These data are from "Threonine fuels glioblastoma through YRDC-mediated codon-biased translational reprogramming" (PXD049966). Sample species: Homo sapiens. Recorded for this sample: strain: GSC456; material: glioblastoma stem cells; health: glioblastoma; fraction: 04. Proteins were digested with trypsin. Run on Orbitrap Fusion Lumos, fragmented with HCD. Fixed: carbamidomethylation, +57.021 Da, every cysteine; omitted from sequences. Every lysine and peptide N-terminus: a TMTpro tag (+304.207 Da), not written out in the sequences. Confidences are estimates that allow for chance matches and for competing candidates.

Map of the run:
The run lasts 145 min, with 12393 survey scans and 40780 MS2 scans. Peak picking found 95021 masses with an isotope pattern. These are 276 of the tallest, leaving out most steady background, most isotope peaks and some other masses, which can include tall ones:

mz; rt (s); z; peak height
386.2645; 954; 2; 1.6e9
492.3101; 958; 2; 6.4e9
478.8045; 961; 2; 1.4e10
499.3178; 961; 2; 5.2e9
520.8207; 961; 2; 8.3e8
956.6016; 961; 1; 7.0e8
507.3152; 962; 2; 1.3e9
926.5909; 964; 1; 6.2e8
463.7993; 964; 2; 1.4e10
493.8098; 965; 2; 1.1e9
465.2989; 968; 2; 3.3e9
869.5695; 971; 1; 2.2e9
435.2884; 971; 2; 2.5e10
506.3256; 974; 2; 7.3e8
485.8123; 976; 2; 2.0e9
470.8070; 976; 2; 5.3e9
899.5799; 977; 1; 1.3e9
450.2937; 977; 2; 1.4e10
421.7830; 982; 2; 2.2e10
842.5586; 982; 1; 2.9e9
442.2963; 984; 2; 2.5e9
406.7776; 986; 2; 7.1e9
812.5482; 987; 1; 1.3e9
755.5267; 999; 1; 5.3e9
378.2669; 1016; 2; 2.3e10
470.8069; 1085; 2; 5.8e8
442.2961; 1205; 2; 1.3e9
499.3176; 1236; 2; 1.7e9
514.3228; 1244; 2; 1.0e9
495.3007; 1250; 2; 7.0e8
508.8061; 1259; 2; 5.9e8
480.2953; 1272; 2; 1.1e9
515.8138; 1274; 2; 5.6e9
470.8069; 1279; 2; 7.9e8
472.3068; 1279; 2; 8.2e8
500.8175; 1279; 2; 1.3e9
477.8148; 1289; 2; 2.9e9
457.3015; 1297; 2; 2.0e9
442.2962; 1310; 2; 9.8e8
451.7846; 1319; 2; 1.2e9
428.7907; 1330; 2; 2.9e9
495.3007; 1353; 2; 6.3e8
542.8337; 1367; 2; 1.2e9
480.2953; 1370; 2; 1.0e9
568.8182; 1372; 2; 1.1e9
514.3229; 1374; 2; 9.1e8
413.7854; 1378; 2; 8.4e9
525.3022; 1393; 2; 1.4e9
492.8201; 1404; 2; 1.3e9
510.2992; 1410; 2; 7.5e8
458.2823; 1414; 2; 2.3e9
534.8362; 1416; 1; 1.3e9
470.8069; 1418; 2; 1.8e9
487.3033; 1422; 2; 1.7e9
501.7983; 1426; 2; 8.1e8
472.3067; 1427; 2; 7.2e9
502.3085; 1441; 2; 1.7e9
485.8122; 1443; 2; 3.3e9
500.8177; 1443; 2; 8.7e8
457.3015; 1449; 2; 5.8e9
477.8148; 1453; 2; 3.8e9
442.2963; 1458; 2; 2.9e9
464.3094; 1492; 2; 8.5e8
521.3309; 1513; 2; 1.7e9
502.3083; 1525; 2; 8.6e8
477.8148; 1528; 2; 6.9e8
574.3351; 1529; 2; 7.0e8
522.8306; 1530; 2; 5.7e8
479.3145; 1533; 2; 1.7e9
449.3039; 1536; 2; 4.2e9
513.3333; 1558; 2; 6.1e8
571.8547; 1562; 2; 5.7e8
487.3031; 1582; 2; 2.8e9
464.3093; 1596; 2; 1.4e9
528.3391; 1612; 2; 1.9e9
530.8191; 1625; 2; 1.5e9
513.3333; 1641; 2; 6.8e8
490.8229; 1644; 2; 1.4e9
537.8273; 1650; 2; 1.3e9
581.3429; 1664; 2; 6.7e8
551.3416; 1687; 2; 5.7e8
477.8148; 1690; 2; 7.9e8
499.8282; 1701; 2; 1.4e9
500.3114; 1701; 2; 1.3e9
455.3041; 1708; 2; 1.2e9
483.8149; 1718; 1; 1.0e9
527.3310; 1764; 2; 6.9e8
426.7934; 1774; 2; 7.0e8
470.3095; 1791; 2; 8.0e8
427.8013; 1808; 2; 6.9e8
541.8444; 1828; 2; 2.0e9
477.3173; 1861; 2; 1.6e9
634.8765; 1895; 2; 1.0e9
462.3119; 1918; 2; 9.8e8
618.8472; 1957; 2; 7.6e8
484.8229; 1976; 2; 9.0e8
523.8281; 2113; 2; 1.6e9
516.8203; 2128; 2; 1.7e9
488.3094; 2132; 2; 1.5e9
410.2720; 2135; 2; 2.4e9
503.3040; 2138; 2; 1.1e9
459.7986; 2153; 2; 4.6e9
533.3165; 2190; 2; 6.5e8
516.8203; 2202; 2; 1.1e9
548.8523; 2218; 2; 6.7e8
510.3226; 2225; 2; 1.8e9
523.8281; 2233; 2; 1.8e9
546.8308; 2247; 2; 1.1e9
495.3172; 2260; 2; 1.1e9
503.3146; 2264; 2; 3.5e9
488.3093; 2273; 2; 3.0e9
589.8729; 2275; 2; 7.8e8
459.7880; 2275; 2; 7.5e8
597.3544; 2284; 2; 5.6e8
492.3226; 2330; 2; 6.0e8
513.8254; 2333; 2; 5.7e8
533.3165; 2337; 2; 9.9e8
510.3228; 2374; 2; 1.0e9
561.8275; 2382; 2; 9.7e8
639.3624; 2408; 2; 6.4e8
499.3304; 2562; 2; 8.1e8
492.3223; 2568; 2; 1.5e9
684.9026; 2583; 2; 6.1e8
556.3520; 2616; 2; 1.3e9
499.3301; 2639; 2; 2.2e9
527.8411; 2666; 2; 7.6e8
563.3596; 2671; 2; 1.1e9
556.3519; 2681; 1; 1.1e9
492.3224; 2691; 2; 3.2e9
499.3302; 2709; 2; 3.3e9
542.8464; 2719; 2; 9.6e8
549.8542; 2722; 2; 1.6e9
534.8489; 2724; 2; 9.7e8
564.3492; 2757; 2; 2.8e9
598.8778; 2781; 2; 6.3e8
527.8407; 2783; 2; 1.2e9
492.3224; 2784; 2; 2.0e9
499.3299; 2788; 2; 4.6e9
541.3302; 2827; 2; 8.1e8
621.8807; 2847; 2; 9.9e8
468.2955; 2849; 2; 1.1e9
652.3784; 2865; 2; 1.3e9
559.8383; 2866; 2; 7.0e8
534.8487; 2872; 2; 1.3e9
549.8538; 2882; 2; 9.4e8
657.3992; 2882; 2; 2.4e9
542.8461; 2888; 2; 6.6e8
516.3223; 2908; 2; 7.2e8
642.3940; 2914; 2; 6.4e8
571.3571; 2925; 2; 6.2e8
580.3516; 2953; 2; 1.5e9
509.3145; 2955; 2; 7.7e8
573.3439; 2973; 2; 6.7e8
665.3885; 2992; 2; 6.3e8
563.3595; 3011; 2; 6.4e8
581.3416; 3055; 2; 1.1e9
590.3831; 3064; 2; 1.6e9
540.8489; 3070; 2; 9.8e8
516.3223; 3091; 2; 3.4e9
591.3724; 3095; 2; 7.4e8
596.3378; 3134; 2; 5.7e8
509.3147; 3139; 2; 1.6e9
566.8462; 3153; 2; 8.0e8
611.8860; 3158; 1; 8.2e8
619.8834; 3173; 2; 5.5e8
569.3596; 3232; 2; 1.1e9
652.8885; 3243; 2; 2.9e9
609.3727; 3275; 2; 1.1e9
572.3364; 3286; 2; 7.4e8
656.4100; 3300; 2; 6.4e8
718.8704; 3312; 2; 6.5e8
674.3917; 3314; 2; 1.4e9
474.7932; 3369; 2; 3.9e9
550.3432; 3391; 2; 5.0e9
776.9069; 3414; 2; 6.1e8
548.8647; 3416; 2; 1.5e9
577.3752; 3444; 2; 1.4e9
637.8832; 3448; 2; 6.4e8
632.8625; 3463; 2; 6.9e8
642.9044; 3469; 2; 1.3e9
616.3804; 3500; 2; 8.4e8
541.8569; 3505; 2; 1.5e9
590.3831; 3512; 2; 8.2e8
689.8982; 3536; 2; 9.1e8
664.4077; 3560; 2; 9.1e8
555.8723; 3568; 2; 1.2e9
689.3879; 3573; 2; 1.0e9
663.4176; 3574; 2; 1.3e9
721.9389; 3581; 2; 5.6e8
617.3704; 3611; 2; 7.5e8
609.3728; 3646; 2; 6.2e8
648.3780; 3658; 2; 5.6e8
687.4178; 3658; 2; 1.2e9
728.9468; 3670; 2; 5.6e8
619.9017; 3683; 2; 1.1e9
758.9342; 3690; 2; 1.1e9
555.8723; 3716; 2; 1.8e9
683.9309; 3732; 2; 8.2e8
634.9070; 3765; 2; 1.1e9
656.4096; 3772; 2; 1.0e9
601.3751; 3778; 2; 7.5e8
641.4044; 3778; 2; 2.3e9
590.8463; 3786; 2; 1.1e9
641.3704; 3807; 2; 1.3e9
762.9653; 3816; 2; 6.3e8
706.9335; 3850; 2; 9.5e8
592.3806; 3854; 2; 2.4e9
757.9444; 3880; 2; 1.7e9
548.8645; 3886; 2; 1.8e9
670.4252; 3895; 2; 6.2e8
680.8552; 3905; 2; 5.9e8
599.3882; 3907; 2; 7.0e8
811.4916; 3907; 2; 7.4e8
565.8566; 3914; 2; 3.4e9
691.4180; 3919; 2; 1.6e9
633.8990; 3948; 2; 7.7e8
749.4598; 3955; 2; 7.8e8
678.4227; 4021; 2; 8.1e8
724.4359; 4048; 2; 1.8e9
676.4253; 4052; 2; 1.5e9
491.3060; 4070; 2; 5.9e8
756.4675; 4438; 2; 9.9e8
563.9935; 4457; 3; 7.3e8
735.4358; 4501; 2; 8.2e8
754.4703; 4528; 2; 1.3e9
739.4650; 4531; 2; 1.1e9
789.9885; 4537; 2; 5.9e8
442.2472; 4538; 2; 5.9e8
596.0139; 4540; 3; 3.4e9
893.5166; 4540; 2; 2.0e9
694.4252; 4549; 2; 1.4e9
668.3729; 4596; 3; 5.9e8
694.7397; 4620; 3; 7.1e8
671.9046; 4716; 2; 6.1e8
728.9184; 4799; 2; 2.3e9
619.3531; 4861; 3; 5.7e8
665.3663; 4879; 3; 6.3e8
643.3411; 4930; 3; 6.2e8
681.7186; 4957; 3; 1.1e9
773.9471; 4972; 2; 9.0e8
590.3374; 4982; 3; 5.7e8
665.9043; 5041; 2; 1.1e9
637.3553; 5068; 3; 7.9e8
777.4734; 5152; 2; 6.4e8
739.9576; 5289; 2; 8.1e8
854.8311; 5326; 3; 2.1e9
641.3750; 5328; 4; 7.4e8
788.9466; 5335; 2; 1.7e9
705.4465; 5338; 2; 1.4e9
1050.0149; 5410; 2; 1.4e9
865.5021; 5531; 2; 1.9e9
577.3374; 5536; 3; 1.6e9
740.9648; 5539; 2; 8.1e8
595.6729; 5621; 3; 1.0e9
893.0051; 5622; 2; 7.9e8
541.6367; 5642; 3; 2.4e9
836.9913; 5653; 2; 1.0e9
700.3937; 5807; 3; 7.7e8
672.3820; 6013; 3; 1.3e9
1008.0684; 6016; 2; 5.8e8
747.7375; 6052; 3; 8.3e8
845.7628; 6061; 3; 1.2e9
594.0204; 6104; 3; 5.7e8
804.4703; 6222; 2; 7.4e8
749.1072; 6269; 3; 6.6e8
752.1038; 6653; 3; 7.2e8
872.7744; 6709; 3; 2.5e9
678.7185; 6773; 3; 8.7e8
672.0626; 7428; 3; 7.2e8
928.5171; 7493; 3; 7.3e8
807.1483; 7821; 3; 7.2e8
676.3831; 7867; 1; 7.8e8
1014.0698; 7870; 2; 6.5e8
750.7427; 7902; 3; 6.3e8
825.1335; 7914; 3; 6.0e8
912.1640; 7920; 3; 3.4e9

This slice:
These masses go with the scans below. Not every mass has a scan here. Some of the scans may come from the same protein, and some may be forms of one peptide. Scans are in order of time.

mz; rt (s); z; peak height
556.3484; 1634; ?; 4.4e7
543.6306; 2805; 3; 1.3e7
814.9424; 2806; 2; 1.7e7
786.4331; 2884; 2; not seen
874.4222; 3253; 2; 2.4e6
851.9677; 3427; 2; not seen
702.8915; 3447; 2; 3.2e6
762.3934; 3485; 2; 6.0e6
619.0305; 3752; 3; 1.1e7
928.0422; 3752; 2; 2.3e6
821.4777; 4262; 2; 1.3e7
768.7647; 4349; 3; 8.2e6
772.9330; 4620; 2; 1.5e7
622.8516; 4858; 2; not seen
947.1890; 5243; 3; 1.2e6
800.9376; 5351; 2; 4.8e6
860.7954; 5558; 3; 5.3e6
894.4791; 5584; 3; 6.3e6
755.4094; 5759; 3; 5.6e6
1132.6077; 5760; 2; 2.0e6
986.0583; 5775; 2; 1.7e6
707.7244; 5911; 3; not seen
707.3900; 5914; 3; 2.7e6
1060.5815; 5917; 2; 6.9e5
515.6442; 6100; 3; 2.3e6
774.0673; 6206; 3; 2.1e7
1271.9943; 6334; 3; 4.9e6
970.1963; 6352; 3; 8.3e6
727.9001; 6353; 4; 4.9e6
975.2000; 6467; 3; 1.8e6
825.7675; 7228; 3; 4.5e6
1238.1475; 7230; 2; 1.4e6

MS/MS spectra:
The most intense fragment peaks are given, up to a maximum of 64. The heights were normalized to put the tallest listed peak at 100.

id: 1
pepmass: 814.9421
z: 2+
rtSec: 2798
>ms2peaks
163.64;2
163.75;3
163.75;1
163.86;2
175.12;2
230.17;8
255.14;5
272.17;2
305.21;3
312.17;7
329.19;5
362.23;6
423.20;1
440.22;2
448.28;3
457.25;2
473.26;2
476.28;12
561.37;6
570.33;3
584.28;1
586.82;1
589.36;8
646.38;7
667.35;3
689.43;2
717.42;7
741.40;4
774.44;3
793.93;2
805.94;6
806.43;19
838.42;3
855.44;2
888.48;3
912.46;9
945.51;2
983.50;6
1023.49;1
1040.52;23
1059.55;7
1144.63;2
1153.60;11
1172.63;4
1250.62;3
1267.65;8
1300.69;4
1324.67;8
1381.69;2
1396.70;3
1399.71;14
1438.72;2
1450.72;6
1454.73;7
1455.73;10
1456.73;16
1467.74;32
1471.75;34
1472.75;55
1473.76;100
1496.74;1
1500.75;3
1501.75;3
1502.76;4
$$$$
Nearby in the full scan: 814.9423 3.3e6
Annotation:
y1 +R: 175.12
y2 +P: 272.17
y3 +G: 329.19
y4 +Q: 457.25
y5 +L: 570.33
y7 +GN: 741.40
y8 +N: 855.44
y9 +G: 912.46
y10 +A: 983.50
y11 +G: 1040.52
y12 +L: 1153.60
y13 +N: 1267.65
b1 +G: 362.23
b2 +N: 476.28
b3 +L: 589.36
b4 +G: 646.38
b5 +A: 717.42
b6 +G: 774.44
b7 +N: 888.48
b8 +G: 945.51
b9 +N: 1059.55
b10 +L: 1172.63
b11 +Q: 1300.69
y2-NH3: 255.14
y3-NH3: 312.17
y4-NH3: 440.22
y6-NH3: 667.35
y8-NH3: 838.42
y11-NH3: 1023.49
y13-NH3: 1250.62
a2: 448.28
a3: 561.37
a5: 689.43
a10: 1144.63
precursor-H2O++: 805.94
precursor-NH3++: 806.43
cleaved tag: 305.21
Plausible peptides: {"GNLGAGNGNLQGPR": "near certain, 99%"}

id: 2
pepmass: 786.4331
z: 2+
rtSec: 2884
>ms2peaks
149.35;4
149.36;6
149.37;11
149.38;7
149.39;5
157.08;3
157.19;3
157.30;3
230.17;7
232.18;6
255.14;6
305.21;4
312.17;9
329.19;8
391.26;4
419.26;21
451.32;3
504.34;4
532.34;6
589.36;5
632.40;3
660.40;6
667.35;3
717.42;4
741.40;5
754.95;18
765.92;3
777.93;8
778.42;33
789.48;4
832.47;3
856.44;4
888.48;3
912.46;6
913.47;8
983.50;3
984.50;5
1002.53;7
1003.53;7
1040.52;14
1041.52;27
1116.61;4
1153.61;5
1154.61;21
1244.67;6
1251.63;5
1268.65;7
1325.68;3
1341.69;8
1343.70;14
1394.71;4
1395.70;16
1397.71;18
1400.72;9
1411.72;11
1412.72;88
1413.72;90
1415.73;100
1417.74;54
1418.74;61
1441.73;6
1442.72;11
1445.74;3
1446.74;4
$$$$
Compared with scan 1, this peptide measures about 57.02 Da lighter. Recurring here: that scan's y3, y7, y9, y10, y11 and y12. Moved by the same mass: scan 1's b2 to 419.26 (b1 here), b3 to 532.34 (b2 here), b4 to 589.36 (b3 here), b5 to 660.40 (b4 here), b6 to 717.42 (b5 here).
Annotation:
y3 +GPR: 329.19
y7: 741.40
y9 +GN: 912.46
y10 +A: 983.50
y11 +G: 1040.52
y12 +L: 1153.61
b1 +N: 419.26
b2 +L: 532.34
b3 +G: 589.36
b4 +A: 660.40
b5 +G: 717.42
b7 +NG: 888.48
b8 +N: 1002.53
y2-NH3: 255.14
y3-NH3: 312.17
y6-NH3: 667.35
a1: 391.26
a2: 504.34
a4: 632.40
cleaved tag: 305.21
b8 iso1: 1003.53
Plausible peptides: {"NLGAGNGNLQGPR": "near certain, 99%"}

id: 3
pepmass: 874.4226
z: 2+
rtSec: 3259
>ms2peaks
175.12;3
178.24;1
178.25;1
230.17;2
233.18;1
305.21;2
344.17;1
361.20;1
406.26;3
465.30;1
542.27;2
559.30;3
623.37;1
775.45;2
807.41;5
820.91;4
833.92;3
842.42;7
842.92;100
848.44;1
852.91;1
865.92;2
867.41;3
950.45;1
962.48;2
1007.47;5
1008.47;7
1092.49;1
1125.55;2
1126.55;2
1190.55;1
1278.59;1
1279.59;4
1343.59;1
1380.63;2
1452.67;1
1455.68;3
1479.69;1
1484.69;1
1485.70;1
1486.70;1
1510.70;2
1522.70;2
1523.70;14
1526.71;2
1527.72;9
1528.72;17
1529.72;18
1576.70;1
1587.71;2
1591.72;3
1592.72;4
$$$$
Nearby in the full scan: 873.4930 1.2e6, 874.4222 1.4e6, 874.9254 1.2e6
Annotation:
y1 +R: 175.12
y2 +W: 361.20
y4 +PT: 559.30
y7 +NNY: 950.45
b1 +T: 406.26
y2-NH3: 344.17
y4-NH3: 542.27
y11-CH4SO: 1278.59
b6-CH4SO: 848.44
b7-CH4SO: 962.48
b7-H2O: 1008.47
b8-CH4SO: 1125.55
a2: 465.30
precursor-CH4SO++: 842.42
cleaved tag: 305.21
b8-CH4SO iso1: 1126.55
Plausible peptides: {"TSGTM[Oxidation]NNYPTWR": "very likely, 90%"}

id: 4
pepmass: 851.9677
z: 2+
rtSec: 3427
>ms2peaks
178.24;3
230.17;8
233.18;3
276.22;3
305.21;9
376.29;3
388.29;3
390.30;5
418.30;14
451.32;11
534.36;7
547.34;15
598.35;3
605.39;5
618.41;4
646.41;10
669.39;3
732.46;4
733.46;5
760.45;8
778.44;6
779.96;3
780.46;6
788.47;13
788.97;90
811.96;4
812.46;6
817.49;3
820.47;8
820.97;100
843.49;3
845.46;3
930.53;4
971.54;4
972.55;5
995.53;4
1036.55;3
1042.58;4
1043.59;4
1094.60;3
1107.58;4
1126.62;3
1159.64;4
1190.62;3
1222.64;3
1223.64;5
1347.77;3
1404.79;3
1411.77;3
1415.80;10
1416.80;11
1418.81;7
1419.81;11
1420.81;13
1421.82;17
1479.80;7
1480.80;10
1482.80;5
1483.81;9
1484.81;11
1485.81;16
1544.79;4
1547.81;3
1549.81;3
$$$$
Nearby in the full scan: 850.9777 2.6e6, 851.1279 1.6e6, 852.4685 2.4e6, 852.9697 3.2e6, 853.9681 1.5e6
Annotation: -
Plausible peptides: no reliable match

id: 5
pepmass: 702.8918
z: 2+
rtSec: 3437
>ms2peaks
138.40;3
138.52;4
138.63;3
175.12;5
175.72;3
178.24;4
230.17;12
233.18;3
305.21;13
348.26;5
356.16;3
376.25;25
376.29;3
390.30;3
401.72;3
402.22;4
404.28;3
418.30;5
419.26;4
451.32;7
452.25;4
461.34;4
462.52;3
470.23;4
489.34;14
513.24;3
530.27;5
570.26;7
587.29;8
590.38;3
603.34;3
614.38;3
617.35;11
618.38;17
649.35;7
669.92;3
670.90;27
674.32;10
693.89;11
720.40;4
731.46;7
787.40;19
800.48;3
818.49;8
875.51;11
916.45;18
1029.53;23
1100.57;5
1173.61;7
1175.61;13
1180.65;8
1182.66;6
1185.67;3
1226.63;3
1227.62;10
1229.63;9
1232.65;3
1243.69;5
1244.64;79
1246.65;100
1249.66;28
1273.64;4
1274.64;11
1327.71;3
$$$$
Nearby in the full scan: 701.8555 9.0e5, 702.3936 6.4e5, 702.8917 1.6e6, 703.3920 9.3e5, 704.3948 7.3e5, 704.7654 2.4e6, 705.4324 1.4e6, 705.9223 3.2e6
Annotation:
y1 +R: 175.12
y6: 530.27
y7 +G: 587.29
y8 +S: 674.32
y9 +L: 787.40
y10 +E: 916.45
y11 +I: 1029.53
b1 +A: 376.25
b2 +I: 489.34
b3 +E: 618.38
b4 +L: 731.46
b5 +S: 818.49
b6 +G: 875.51
y6-NH3: 513.24
y7-NH3: 570.26
b5-H2O: 800.48
a1: 348.26
a2: 461.34
a3: 590.38
precursor-H2O++: 693.89
internal-PGGGS: 356.16
cleaved tag: 305.21
Plausible peptides: {"AIELSGPGGGSR": "near certain, 99%"}

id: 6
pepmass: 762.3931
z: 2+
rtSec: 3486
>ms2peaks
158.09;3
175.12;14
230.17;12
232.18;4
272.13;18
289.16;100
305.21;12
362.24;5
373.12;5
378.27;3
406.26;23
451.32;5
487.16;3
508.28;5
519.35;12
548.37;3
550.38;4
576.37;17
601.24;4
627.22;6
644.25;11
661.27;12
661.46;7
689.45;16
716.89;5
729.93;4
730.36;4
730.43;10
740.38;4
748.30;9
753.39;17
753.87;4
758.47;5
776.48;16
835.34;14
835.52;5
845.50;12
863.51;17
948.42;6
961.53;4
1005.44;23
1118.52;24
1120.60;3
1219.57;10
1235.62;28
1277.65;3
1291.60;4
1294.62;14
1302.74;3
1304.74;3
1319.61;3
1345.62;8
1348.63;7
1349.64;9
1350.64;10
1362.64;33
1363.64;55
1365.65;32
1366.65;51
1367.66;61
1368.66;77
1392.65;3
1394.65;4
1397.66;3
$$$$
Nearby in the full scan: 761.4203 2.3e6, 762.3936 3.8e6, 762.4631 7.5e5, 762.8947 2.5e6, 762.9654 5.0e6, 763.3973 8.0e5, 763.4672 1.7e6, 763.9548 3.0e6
Annotation:
y1 +R: 175.12
y2 +N: 289.16
y5 +PCD: 661.27
y6 +S: 748.30
y7 +S: 835.34
y8 +L: 948.42
y9 +G: 1005.44
y10 +L: 1118.52
b1 +T: 406.26
b2 +L: 519.35
b3 +G: 576.37
b4 +L: 689.45
b5 +S: 776.48
b6 +S: 863.51
b8 +PC: 1120.60
b9 +D: 1235.62
y1-NH3: 158.09
y2-NH3: 272.13
y5-NH3: 644.25
b5-H2O: 758.47
b6-H2O: 845.50
a1: 378.27
a3: 548.37
a4: 661.46
a6: 835.52
precursor-H2O++: 753.39
precursor-NH3++: 753.87
internal-PCD: 373.12
internal-PCDN: 487.16
cleaved tag: 305.21
Plausible peptides: {"TLGLSSPCDNR": "near certain, 99%"}

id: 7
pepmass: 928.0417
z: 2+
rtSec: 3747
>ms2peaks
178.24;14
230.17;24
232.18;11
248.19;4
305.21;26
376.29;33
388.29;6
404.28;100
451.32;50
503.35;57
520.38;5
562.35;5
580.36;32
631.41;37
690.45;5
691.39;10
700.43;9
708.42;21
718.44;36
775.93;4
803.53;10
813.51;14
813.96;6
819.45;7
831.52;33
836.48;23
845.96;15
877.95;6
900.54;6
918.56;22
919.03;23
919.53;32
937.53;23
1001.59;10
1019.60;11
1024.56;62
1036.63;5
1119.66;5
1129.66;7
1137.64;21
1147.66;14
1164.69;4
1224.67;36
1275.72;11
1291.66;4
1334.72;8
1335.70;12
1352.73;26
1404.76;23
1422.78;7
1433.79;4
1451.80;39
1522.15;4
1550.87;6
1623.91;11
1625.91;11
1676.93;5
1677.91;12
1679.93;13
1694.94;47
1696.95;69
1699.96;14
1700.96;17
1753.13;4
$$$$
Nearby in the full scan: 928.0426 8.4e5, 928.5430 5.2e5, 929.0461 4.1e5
Annotation:
y1 +K: 451.32
y2 +E: 580.36
y3 +Q: 708.42
y4 +Q: 836.48
y5 +T: 937.53
y6 +S: 1024.56
y7 +I: 1137.64
y8 +S: 1224.67
y9 +Q: 1352.73
y10 +V: 1451.80
b1 +V: 404.28
b2 +V: 503.35
b3 +Q: 631.41
b4 +S: 718.44
b5 +I: 831.52
b6 +S: 918.56
b7 +T: 1019.60
b8 +Q: 1147.66
b9 +Q: 1275.72
b10 +E: 1404.76
y2-H2O: 562.35
y3-NH3: 691.39
y4-NH3: 819.45
y9-H2O: 1334.72
y9-NH3: 1335.70
y10-H2O: 1433.79
b4-H2O: 700.43
b5-H2O: 813.51
b6-H2O: 900.54
b7-H2O: 1001.59
b8-H2O: 1129.66
a1: 376.29
a4: 690.45
a5: 803.53
a8: 1119.66
precursor-H2O++: 919.03
precursor-NH3++: 919.53
cleaved tag: 305.21
Plausible peptides: {"VVQSISTQQEK": "near certain, 99%"}

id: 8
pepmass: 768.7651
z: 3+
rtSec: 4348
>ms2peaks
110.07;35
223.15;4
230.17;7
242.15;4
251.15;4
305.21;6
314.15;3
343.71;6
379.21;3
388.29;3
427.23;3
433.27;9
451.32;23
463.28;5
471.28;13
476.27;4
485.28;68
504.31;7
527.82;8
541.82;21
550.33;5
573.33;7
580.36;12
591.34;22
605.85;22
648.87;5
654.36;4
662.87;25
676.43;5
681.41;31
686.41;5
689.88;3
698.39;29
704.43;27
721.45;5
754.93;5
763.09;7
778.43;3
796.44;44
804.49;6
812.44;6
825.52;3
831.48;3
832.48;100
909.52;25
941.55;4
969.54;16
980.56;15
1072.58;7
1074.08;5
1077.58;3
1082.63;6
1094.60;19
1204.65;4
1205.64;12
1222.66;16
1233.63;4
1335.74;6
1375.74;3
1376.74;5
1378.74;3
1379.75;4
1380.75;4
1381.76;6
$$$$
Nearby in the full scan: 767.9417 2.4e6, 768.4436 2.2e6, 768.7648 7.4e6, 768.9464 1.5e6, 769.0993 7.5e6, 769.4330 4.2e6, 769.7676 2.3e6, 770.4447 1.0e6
Annotation:
y1 +K: 451.32
y2 +E: 580.36
y3 +T: 681.41
y4 +D: 796.44
y5 +I: 909.52
y6 +A: 980.56
y7 +N: 1094.60
y8 +Q: 1222.66
y9 +I: 1335.74
b1 +Q: 433.27
b2 +A: 504.31
b3 +S: 591.34
b4 +I: 704.43
b5 +Q: 832.48
b6 +H: 969.54
b6++: 485.28
b7 +I: 1082.63
b7++: 541.82
b8++ +Q: 605.85
b9++ +N: 662.87
b10++ +A: 698.39
b11++ +I: 754.93
b12++ +D: 812.44
y4-H2O: 778.43
y7-NH3: 1077.58
y8-H2O: 1204.65
y8-NH3: 1205.64
b3-H2O: 573.33
b4-H2O: 686.41
b6-H2O++: 476.27
b9-NH3++: 654.36
b10-NH3: 1378.74
b10-NH3++: 689.88
a4: 676.43
a5: 804.49
a6: 941.55
precursor-NH3+++: 763.09
internal-HI-CO: 223.15
internal-IQ: 242.15
internal-HI: 251.15
internal-QNA: 314.15
internal-IQH: 379.21
internal-IQNA: 427.23
immonium H: 110.07
cleaved tag: 305.21
b10-NH3 iso1: 1379.75
b10-NH3 iso2: 1380.75
b10-NH3 iso3: 1381.76
Plausible peptides: {"QASIQHIQNAIDTEK": "near certain, 99%"}

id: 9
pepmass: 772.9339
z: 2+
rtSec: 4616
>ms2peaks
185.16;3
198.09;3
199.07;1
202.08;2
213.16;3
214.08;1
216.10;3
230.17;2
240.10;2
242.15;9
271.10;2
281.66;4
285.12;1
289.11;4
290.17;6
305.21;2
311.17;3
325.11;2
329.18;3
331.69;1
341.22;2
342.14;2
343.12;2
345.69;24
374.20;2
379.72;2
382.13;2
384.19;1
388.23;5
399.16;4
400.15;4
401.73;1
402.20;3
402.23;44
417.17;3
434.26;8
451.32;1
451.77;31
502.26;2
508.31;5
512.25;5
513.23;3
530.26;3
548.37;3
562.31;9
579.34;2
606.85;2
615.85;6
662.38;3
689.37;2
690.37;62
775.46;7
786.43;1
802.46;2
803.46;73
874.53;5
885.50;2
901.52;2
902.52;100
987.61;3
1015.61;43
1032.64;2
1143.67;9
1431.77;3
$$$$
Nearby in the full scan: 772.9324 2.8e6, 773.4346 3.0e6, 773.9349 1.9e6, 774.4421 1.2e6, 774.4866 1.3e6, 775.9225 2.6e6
Annotation: -
Plausible peptides: no peptide assigned

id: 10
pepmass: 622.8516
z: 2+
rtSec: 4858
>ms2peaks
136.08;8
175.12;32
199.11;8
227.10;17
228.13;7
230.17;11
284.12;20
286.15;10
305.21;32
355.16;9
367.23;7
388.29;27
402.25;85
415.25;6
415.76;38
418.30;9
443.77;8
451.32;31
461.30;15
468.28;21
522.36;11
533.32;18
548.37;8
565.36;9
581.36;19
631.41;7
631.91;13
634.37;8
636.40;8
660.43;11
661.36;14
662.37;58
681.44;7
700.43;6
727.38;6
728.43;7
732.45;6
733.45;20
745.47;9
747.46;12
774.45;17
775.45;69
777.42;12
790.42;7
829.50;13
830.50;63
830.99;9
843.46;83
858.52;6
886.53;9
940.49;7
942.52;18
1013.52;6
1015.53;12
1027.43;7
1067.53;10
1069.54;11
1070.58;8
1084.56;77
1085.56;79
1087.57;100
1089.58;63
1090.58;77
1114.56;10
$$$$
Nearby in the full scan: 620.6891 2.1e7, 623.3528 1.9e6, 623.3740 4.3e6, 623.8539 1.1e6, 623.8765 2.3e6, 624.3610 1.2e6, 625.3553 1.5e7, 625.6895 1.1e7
Annotation:
y1 +R: 175.12
y3 +VQ: 402.25
y6 +LFD: 777.42
b1 +Y: 468.28
b2 +L: 581.36
b3 +F: 728.43
b4 +D: 843.46
b5 +V: 942.52
b6 +Q: 1070.58
y2-NH3: 286.15
a3: 700.43
immonium Y: 136.08
cleaved tag: 305.21
Plausible peptides: {"YLFDVQR": "very likely, 95%"}

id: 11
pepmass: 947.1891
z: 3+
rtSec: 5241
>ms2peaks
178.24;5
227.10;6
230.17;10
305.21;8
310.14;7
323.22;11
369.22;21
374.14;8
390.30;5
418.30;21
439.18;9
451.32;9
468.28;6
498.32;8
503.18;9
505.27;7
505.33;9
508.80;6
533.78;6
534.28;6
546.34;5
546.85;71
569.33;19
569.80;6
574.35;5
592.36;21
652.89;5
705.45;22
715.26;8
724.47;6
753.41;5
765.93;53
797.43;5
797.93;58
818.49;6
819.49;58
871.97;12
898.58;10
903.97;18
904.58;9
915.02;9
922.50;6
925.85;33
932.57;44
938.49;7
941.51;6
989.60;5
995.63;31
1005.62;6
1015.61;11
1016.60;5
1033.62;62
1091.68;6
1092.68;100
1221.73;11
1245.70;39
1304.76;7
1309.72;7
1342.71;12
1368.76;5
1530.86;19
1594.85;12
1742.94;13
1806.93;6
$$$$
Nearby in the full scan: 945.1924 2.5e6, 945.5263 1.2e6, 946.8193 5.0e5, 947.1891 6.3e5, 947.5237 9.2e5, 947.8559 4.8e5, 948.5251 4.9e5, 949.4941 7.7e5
Annotation:
y3 +PPR: 369.22
y5 +PK: 898.58
y6 +P: 995.63
y6++: 498.32
y7 +P: 1092.68
y7++: 546.85
y8 +E: 1221.73
y9 +M[Oxidation]: 1368.76
y11 +PE: 1594.85
y11++: 797.93
y13 +PD: 1806.93
y13++: 903.97
b1 +L: 418.30
b2 +S: 505.33
b3 +S: 592.36
b4 +L: 705.45
b5 +N: 819.49
b6 +L: 932.57
b7 +T: 1033.62
b9 +PD: 1245.70
y9-CH4SO: 1304.76
y11-CH4SO: 1530.86
y11-CH4SO++: 765.93
y13-CH4SO: 1742.94
y13-CH4SO++: 871.97
b3-H2O: 574.35
b7-H2O: 1015.61
b7-NH3: 1016.60
a1: 390.30
a6: 904.58
a7: 1005.62
precursor-CH4SO+++: 925.85
precursor-NH3+++: 941.51
internal-PE: 227.10
internal-PDP: 310.14
internal-PEM[Oxidation]: 374.14
internal-PDPE: 439.18
internal-PEM[Oxidation]E: 503.18
internal-PDPEM[Oxidation]E: 715.26
internal-PPPK: 724.47
cleaved tag: 305.21
Plausible peptides: {"LSSLNLTPDPEM[Oxidation]EPPPKPPR": "near certain, 99%"}

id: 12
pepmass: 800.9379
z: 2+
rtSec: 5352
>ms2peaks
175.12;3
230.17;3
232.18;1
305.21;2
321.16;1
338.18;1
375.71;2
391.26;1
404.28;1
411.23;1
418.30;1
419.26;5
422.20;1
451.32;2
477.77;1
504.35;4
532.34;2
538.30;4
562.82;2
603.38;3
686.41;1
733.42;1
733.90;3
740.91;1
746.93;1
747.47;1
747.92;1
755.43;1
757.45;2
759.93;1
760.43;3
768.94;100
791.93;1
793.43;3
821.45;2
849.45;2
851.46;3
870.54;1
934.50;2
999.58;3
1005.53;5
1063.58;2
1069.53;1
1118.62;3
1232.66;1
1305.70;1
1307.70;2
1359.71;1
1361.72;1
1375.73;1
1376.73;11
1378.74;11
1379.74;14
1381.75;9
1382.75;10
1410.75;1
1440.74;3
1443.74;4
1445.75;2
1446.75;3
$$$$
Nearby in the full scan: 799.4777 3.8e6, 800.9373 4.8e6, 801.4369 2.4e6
Annotation:
y1 +R: 175.12
y2 +Y: 338.18
y4 +VT: 538.30
y7 +ALE: 851.46
y9 +AM[Oxidation]: 1069.53
b1 +N: 419.26
b2 +I: 532.34
b3 +A: 603.38
b5 +M[Oxidation]A: 821.45
b7 +LE: 1063.58
y2-NH3: 321.16
y3-NH3: 422.20
y8-CH4SO: 934.50
y9-CH4SO: 1005.53
y10-CH4SO: 1118.62
b4-CH4SO: 686.41
b5-CH4SO: 757.45
b6-CH4SO: 870.54
b7-CH4SO: 999.58
a1: 391.26
a2: 504.35
precursor-CH4SO++: 768.94
precursor-H2O++: 791.93
cleaved tag: 305.21
Plausible peptides: {"NIAM[Oxidation]ALEVTYR": "very likely, 90%"}

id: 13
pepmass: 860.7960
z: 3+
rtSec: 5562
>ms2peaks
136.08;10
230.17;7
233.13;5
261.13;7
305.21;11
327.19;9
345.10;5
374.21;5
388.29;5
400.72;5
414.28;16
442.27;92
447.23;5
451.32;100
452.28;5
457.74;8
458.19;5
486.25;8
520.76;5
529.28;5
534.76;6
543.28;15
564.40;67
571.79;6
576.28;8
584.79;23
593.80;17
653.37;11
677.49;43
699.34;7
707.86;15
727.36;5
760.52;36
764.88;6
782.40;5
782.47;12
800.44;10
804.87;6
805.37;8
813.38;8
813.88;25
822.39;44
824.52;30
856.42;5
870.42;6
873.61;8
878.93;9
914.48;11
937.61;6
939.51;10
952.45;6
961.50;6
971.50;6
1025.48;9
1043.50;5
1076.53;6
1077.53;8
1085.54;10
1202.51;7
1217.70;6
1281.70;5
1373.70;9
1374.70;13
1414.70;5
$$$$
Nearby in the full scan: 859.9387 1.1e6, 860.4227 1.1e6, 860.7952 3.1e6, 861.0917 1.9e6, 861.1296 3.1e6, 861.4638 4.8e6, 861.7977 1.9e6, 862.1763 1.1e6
Annotation:
y1 +K: 451.32
y2 +I: 564.40
y3 +L: 677.49
y4 +M[Oxidation]: 824.52
y5 +I: 937.61
y8 +DND: 1281.70
b1 +H: 442.27
b3 +PN: 653.37
b3++: 327.19
b4 +F: 800.44
b4++: 400.72
b5 +N: 914.48
b5++: 457.74
b6 +G: 971.50
b6++: 486.25
b7 +N: 1085.54
b7++: 543.28
b8++ +T: 593.80
b10 +LD: 1414.70
b10++: 707.86
b11++ +N: 764.88
b12++ +D: 822.39
b13++ +I: 878.93
b14++ +M[Oxidation]: 952.45
y4-CH4SO: 760.52
y5-CH4SO: 873.61
y8-CH4SO: 1217.70
b7-NH3++: 534.76
b8-H2O++: 584.79
b10-NH3++: 699.34
b12-H2O++: 813.38
b12-NH3++: 813.88
b13-NH3++: 870.42
a1: 414.28
internal-IM[Oxidation]-CO: 233.13
internal-IM[Oxidation]: 261.13
internal-DND: 345.10
internal-IM[Oxidation]L: 374.21
internal-LDND: 458.19
cleaved tag: 305.21
Plausible peptides: {"HPNFNGNTLDNDIM[Oxidation]LIK": "near certain, 99%"}

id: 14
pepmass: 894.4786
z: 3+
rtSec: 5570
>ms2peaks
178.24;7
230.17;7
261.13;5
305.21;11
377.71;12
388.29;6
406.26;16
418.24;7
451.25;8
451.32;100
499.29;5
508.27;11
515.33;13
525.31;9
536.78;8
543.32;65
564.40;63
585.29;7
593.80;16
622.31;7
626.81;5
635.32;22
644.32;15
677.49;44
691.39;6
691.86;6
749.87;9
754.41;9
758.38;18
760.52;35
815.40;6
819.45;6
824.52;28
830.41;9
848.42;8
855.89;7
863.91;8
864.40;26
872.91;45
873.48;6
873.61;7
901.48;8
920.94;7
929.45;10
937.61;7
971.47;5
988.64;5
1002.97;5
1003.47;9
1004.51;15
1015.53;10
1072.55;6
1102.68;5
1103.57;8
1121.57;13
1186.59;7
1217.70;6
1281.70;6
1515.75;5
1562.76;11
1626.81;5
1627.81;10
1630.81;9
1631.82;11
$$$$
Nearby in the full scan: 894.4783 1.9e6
Compared with scan 13, this peptide measures about 101.05 Da heavier. The peaks in common include scan 13's y1, y2, y3, y4, y5 and y8. Moved by the same mass, divided by the ion's charge: that scan's b1 to 543.32 (b2 here), b3 to 754.41 (b4 here), b3++ to 377.71 (b4++ here), b4 to 901.48 (b5 here), b4++ to 451.25 (b5++ here).
Annotation:
y1 +K: 451.32
y2 +I: 564.40
y3 +L: 677.49
y4 +M[Oxidation]: 824.52
y5 +I: 937.61
y8 +DND: 1281.70
b1 +T: 406.26
b2 +H: 543.32
b4 +PN: 754.41
b4++: 377.71
b5 +F: 901.48
b5++: 451.25
b6 +N: 1015.53
b6++: 508.27
b7 +G: 1072.55
b7++: 536.78
b8 +N: 1186.59
b8++: 593.80
b9++ +T: 644.32
b11 +LD: 1515.75
b11++: 758.38
b12++ +N: 815.40
b13++ +D: 872.91
b14++ +I: 929.45
b15++ +M[Oxidation]: 1002.97
y4-CH4SO: 760.52
y5-CH4SO: 873.61
y6-CH4SO: 988.64
y7-CH4SO: 1102.68
y8-CH4SO: 1217.70
b2-H2O: 525.31
b8-NH3++: 585.29
b9-H2O++: 635.32
b10-H2O++: 691.86
b11-NH3++: 749.87
b13-H2O++: 863.91
b13-NH3++: 864.40
b14-NH3++: 920.94
a2: 515.33
internal-IM[Oxidation]: 261.13
cleaved tag: 305.21
b15++ iso1: 1003.47
Plausible peptides: {"THPNFNGNTLDNDIM[Oxidation]LIK": "near certain, 99%"}

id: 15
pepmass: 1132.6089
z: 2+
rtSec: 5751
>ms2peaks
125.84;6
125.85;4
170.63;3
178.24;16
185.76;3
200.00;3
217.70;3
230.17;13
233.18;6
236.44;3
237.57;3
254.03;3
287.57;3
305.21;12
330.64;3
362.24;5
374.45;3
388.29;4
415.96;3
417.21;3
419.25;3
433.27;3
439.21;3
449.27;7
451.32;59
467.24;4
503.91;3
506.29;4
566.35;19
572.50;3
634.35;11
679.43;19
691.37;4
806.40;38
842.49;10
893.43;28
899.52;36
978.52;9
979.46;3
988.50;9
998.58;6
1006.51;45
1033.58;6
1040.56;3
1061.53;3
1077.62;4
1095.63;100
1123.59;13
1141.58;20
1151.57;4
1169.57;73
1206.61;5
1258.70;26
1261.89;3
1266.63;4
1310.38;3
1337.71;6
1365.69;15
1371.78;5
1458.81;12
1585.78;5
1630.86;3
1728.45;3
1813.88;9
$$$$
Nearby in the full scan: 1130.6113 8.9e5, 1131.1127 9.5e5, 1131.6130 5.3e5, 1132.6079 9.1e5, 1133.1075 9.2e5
Annotation:
y1 +K: 451.32
y2 +D: 566.35
y3 +L: 679.43
y4 +Y: 842.49
y5 +G: 899.52
y6 +V: 998.58
y7 +P: 1095.63
y8 +Y: 1258.70
y9 +L: 1371.78
y10 +S: 1458.81
y12 +GD: 1630.86
b1 +G: 362.24
b2 +S: 449.27
b3 +G: 506.29
b4 +Q: 634.35
b5 +G: 691.37
b6 +D: 806.40
b7 +S: 893.43
b8 +L: 1006.51
b9 +Y: 1169.57
b10 +P: 1266.63
b11 +V: 1365.69
b13 +GY: 1585.78
b15 +LD: 1813.88
y7-H2O: 1077.62
b8-H2O: 988.50
b9-H2O: 1151.57
a8: 978.52
a9: 1141.58
a11: 1337.71
precursor-H2O++: 1123.59
internal-YPVG: 417.21
cleaved tag: 305.21
Plausible peptides: {"GSGQGDSLYPVGYLDK": "near certain, 99%"}

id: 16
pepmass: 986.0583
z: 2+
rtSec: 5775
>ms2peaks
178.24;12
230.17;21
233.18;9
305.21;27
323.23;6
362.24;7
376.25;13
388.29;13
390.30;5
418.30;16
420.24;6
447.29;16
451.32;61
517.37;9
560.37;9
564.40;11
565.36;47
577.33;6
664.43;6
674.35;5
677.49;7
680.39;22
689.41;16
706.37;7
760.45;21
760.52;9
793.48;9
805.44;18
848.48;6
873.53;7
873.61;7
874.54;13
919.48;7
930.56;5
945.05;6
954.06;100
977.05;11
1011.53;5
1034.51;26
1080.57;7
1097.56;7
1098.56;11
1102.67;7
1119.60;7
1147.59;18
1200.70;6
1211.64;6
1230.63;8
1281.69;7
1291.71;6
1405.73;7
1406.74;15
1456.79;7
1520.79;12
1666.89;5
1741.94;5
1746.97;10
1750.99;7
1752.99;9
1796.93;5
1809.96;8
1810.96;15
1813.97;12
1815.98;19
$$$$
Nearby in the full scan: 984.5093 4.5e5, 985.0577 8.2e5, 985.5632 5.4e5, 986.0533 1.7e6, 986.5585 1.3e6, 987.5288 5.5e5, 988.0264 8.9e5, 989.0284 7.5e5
Compared with scan 13, this peptide measures about 609.26 Da lighter. Shared peaks include that scan's y1, y2 and y3. Moved by the same mass: scan 13's b6 to 362.24 (b1 here), b10 to 805.44 (b5 here).
Annotation:
y1 +K: 451.32
y2 +I: 564.40
y3 +L: 677.49
b1 +G: 362.24
b3 +NT: 577.33
b5 +LD: 805.44
b6 +N: 919.48
b7 +D: 1034.51
b8 +I: 1147.59
b11 +M[Oxidation]LI: 1520.79
y4-CH4SO: 760.52
y5-CH4SO: 873.61
b9-CH4SO: 1230.63
b11-CH4SO: 1456.79
a8: 1119.60
precursor-CH4SO++: 954.06
precursor-H2O++: 977.05
cleaved tag: 305.21
Plausible peptides: {"GNTLDNDIM[Oxidation]LIK": "near certain, 99%"}

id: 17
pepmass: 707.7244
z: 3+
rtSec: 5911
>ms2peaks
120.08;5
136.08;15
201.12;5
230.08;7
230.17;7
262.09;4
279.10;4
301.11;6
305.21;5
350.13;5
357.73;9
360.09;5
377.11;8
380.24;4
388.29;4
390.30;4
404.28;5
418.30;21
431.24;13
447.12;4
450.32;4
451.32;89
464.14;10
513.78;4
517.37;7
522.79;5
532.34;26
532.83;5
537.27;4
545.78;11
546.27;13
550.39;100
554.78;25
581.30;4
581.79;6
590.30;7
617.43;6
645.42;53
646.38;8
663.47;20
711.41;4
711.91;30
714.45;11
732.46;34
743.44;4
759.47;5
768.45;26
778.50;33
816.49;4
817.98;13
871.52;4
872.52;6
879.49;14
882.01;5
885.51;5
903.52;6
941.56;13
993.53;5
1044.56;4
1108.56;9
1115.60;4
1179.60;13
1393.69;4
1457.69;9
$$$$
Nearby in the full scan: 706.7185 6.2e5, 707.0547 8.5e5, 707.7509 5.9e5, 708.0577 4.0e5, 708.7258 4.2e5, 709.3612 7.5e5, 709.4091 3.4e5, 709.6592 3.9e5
Annotation:
y1 +K: 451.32
y2 +V: 550.39
y3 +I: 663.47
y4 +D: 778.50
y5 +Y: 941.56
b1 +L: 418.30
b2 +N: 532.34
b3 +L: 645.42
b4 +S: 732.46
b5 +M[Oxidation]: 879.49
b6 +N: 993.53
b7 +D: 1108.56
b8 +A: 1179.60
b10 +YD: 1457.69
b4-H2O: 714.45
b7-CH4SO: 1044.56
b8-CH4SO: 1115.60
b10-CH4SO: 1393.69
a1: 390.30
a3: 617.43
internal-LS: 201.12
internal-ND: 230.08
internal-M[Oxidation]N: 262.09
internal-YD: 279.10
internal-NDA: 301.11
internal-DAY: 350.13
internal-M[Oxidation]ND: 377.11
internal-SM[Oxidation]ND: 464.14
immonium Y: 136.08
cleaved tag: 305.21
Plausible peptides: {"LNLSM[Oxidation]NDAYDIVK isolated at M+1": "near certain, 99%"}

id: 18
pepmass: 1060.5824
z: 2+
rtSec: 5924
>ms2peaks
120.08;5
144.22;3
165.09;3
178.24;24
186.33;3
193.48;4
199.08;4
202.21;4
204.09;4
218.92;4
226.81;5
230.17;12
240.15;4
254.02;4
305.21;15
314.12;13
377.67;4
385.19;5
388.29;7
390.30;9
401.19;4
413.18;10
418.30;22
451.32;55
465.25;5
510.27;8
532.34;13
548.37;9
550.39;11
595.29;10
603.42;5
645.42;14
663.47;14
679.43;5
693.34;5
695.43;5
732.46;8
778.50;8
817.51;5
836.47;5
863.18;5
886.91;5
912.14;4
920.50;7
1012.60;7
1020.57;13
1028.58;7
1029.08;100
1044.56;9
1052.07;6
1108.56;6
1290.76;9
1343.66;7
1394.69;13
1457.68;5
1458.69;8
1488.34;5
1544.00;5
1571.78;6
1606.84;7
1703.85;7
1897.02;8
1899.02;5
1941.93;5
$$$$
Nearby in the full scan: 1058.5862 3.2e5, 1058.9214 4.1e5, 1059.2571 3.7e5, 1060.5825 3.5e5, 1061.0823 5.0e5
Annotation:
y1 +K: 451.32
y2 +V: 550.39
y3 +I: 663.47
y4 +D: 778.50
y6 +AY: 1012.60
b1 +L: 418.30
b2 +N: 532.34
b3 +L: 645.42
b4 +S: 732.46
b7 +M[Oxidation]ND: 1108.56
b10 +AYD: 1457.68
b7-CH4SO: 1044.56
a1: 390.30
precursor-CH4SO++: 1028.58
precursor-NH3++: 1052.07
cleaved tag: 305.21
Plausible peptides: {"LNLSM[Oxidation]NDAYDIVK": "near certain, 99%"}

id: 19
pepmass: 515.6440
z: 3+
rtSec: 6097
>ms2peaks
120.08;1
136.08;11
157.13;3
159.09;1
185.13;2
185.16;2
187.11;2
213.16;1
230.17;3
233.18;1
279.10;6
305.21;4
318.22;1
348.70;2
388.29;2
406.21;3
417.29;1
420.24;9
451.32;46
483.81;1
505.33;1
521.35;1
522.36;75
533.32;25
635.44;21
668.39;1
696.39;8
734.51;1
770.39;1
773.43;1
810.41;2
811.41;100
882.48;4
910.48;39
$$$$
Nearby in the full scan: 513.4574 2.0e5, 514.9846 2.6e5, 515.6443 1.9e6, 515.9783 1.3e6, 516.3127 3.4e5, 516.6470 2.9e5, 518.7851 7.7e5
Annotation:
y1 +K: 451.32
y2 +A: 522.36
y3 +L: 635.44
y3++: 318.22
y4 +V: 734.51
b1 +D: 420.24
b2 +L: 533.32
b3 +Y: 696.39
b4 +D: 811.41
b5 +V: 910.48
a2: 505.33
a3: 668.39
a5: 882.48
internal-LA-CO: 157.13
internal-LA: 185.13
internal-VL-CO: 185.16
internal-VL: 213.16
internal-YD: 279.10
immonium Y: 136.08
cleaved tag: 305.21
Plausible peptides: {"DLYDVLAK": "near certain, 99%"}

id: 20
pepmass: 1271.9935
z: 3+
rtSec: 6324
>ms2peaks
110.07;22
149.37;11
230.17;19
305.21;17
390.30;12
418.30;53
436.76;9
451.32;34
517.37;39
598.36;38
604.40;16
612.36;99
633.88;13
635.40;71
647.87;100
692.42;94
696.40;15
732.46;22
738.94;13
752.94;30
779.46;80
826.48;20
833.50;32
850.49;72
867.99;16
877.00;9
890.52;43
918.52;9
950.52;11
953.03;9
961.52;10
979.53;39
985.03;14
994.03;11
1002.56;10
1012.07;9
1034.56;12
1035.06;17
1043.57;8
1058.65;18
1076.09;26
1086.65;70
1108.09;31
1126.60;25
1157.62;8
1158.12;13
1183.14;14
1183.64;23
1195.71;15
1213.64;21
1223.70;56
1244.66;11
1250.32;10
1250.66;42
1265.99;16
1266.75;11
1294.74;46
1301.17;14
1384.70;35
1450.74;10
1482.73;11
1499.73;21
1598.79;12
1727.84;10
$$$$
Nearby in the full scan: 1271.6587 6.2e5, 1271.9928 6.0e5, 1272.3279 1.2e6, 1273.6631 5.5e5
Annotation: -
Plausible peptides: not identified
Seems to contain ions of: LVSQTGPVHAPIFTM[Oxidation]SVEVDGNSFEASGPSK/3 at m/z 1271.66, with y1 451.32, b2 517.37, b3 604.40, y3 635.40, y4 692.42, b4 732.46, y5 779.46, b5 833.50, y6 850.49, b6 890.52, y7 979.53, b8 1086.65, y8 1126.60, y9 1213.64, b9 1223.70, b10 1294.74, y11 1384.70, y12 1499.73, y13 1598.79, y14 1727.84

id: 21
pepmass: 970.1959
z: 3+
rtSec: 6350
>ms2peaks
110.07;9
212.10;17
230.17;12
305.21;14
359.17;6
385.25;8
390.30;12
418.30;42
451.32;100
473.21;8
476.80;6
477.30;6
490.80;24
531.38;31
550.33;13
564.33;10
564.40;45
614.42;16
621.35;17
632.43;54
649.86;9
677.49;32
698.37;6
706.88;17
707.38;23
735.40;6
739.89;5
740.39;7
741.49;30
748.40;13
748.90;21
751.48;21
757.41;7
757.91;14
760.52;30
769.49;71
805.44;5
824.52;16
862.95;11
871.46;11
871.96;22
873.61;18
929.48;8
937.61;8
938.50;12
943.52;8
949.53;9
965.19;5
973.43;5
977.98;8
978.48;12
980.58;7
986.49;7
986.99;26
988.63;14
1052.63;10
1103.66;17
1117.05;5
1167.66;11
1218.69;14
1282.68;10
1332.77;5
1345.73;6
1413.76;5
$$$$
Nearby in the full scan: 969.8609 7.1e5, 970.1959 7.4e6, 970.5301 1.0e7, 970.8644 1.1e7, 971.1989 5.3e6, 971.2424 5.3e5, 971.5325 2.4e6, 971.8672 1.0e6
Compared with scan 14, this peptide measures about 227.15 Da heavier. The peaks in common include scan 14's y1, y2, y3, y4 and y5. Shifted by that mass, divided by the ion's charge: scan 14's b13++ to 986.49 (b15++ here).
Annotation:
y1 +K: 451.32
y2 +I: 564.40
y3 +L: 677.49
y4 +M[Oxidation]: 824.52
y5 +I: 937.61
y6 +D: 1052.63
y7 +N[Deamidated]: 1167.66
y8 +D: 1282.68
b1 +I: 418.30
b2 +I: 531.38
b3 +T: 632.43
b4 +H: 769.49
b4++: 385.25
b6 +PN: 980.58
b6++: 490.80
b7++ +F: 564.33
b8++ +N: 621.35
b9++ +G: 649.86
b10++ +N: 706.88
b11++ +T: 757.41
b13++ +LD: 871.46
b15++ +N[Deamidated]D: 986.49
y4-CH4SO: 760.52
y5-CH4SO: 873.61
y6-CH4SO: 988.63
y7-CH4SO: 1103.66
y8-CH4SO: 1218.69
b3-H2O: 614.42
b4-H2O: 751.48
b10-NH3++: 698.37
b11-H2O++: 748.40
b12-NH3++: 805.44
b13-NH3++: 862.95
b15-NH3++: 977.98
a1: 390.30
a4: 741.49
internal-PN: 212.10
internal-PNF: 359.17
internal-PNFN: 473.21
immonium H: 110.07
cleaved tag: 305.21
b10++ iso1: 707.38
b11-H2O++ iso1: 748.90
b13++ iso1: 871.96
b15-NH3++ iso1: 978.48
Plausible peptides: {"IITHPNFNGNTLDN[Deamidated]DIM[Oxidation]LIK": "near certain, 99%"}

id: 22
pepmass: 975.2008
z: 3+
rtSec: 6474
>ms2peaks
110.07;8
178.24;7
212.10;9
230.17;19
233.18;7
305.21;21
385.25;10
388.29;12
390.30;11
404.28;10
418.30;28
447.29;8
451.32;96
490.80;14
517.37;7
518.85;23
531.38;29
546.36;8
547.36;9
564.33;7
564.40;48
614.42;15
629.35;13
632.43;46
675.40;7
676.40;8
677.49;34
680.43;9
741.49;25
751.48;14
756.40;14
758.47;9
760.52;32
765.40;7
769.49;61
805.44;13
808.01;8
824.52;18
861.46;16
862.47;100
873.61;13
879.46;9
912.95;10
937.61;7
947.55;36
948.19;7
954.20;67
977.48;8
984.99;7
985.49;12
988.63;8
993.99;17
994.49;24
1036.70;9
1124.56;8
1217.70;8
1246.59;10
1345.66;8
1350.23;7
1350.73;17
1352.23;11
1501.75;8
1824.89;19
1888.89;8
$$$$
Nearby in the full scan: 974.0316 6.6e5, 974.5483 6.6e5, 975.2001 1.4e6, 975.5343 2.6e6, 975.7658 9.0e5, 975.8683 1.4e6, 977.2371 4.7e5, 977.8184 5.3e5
Annotation: -
Plausible peptides: unidentified

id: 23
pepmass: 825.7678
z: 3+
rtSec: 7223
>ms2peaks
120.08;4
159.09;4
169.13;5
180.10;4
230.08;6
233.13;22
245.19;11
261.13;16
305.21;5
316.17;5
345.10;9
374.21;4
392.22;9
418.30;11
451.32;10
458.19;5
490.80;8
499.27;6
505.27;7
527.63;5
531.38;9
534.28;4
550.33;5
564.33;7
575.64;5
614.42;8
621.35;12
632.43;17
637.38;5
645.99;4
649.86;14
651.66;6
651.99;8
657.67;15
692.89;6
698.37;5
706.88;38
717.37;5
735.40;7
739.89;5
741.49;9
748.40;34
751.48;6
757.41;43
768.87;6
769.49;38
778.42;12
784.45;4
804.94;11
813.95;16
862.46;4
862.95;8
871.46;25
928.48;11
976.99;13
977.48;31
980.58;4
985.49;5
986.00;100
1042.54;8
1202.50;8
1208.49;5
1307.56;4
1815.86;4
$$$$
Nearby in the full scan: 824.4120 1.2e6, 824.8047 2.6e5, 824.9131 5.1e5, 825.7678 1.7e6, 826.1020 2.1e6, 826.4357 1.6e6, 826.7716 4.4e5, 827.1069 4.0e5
Compared with scan 21, this peptide measures about 433.28 Da lighter. Shared peaks include that scan's b6, b6++, b7++, b8++, b9++, b10++, b11++ and b13++.
Annotation:
y2 +LI: 245.19
y3 +M[Oxidation]: 392.22
b1 +I: 418.30
b2 +I: 531.38
b3 +T: 632.43
b4 +H: 769.49
b6 +PN: 980.58
b6++: 490.80
b7++ +F: 564.33
b8++ +N: 621.35
b9++ +G: 649.86
b10++ +N: 706.88
b11++ +T: 757.41
b12++ +L: 813.95
b13++ +D: 871.46
b14++ +N: 928.48
b15++ +D: 986.00
b16++ +I: 1042.54
y3-H2O: 374.21
b3-H2O: 614.42
b4-H2O: 751.48
b10-NH3++: 698.37
b11-H2O++: 748.40
b12-H2O++: 804.94
b13-H2O++: 862.46
b13-NH3++: 862.95
b15-H2O++: 976.99
b15-NH3++: 977.48
a4: 741.49
internal-DN: 230.08
internal-IM[Oxidation]-CO: 233.13
internal-IM[Oxidation]: 261.13
internal-DND: 345.10
internal-LDND: 458.19
immonium F: 120.08
cleaved tag: 305.21
Plausible peptides: {"IITHPNFNGNTLDNDIM[Oxidation]LI": "near certain, 99%"}

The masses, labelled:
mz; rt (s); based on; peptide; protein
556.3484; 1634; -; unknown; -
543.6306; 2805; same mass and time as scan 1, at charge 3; GNLGAGNGNLQGPR; MATR3
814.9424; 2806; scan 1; GNLGAGNGNLQGPR; MATR3
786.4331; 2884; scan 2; NLGAGNGNLQGPR; MATR3
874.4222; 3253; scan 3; TSGTM[Oxidation]NNYPTWR; MICAL1
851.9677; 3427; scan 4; unknown; -
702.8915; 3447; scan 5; AIELSGPGGGSR; EMC4
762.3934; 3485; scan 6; TLGLSSPCDNR; DUSP6
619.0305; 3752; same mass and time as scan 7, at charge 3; VVQSISTQQEK; ATP5PB
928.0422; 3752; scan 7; VVQSISTQQEK; ATP5PB
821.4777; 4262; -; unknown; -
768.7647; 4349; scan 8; QASIQHIQNAIDTEK; ATP5PB
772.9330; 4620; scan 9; unknown; -
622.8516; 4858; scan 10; YLFDVQR; ATP5PB
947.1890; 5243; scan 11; LSSLNLTPDPEM[Oxidation]EPPPKPPR; MICAL1
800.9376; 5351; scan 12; NIAM[Oxidation]ALEVTYR; ATP5PB
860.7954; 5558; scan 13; HPNFNGNTLDNDIM[Oxidation]LIK; Trypsin (P00761) of Sus scrofa, a contaminant
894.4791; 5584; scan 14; THPNFNGNTLDNDIM[Oxidation]LIK; Trypsin (P00761) of Sus scrofa, a contaminant
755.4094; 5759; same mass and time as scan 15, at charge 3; GSGQGDSLYPVGYLDK; EMC4
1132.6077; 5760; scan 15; GSGQGDSLYPVGYLDK; EMC4
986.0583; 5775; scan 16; GNTLDNDIM[Oxidation]LIK; Trypsin (P00761) of Sus scrofa, a contaminant
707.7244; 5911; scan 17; LNLSM[Oxidation]NDAYDIVK isolated at M+1; DUSP6
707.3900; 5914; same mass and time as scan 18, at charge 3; LNLSM[Oxidation]NDAYDIVK; DUSP6
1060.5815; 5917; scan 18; LNLSM[Oxidation]NDAYDIVK; DUSP6
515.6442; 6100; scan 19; DLYDVLAK; MICAL1
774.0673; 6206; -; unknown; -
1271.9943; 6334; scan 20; unknown; -
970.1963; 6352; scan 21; IITHPNFNGNTLDN[Deamidated]DIM[Oxidation]LIK; Trypsin (P00761) of Sus scrofa, a contaminant
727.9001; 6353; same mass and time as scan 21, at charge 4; IITHPNFNGNTLDN[Deamidated]DIM[Oxidation]LIK; Trypsin (P00761) of Sus scrofa, a contaminant
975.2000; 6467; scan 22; unknown; -
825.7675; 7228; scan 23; IITHPNFNGNTLDNDIM[Oxidation]LI; Trypsin (P00761) of Sus scrofa, a contaminant
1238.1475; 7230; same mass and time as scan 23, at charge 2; IITHPNFNGNTLDNDIM[Oxidation]LI; Trypsin (P00761) of Sus scrofa, a contaminant

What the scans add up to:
- Scans 1 and 2: 2 peptides of Matrin-3 (MATR3, P43243). These scans cover residues 374-387 of its 847 residues.
- Scans 3, 11 and 19: 3 peptides of [F-actin]-monooxygenase MICAL1 (MICAL1, Q8TDZ2). These scans cover residues 481-488, 816-835 and 899-910 of its 1067 residues.
- Scans 5 and 15: 2 peptides of ER membrane protein complex subunit 4 (EMC4, Q5J8M3). These scans cover residues 18-29 and 35-50 of its 183 residues.
- Scans 6, 17 and 18: 2 peptides of Dual specificity protein phosphatase 6 (DUSP6, Q16828). These scans cover residues 312-324 and 346-356 of its 381 residues.
- Scans 7, 8, 10 and 12: 4 peptides of ATP synthase peripheral stalk subunit b, mitochondrial (ATP5PB, P24539). These scans cover residues 140-154, 165-171, 173-183 and 223-233 of its 256 residues.
- Scans 13, 14, 16, 21 and 23: 5 peptides of Trypsin (P00761, Sus scrofa), a common contaminant. These scans cover residues 78-97 of its 231 residues.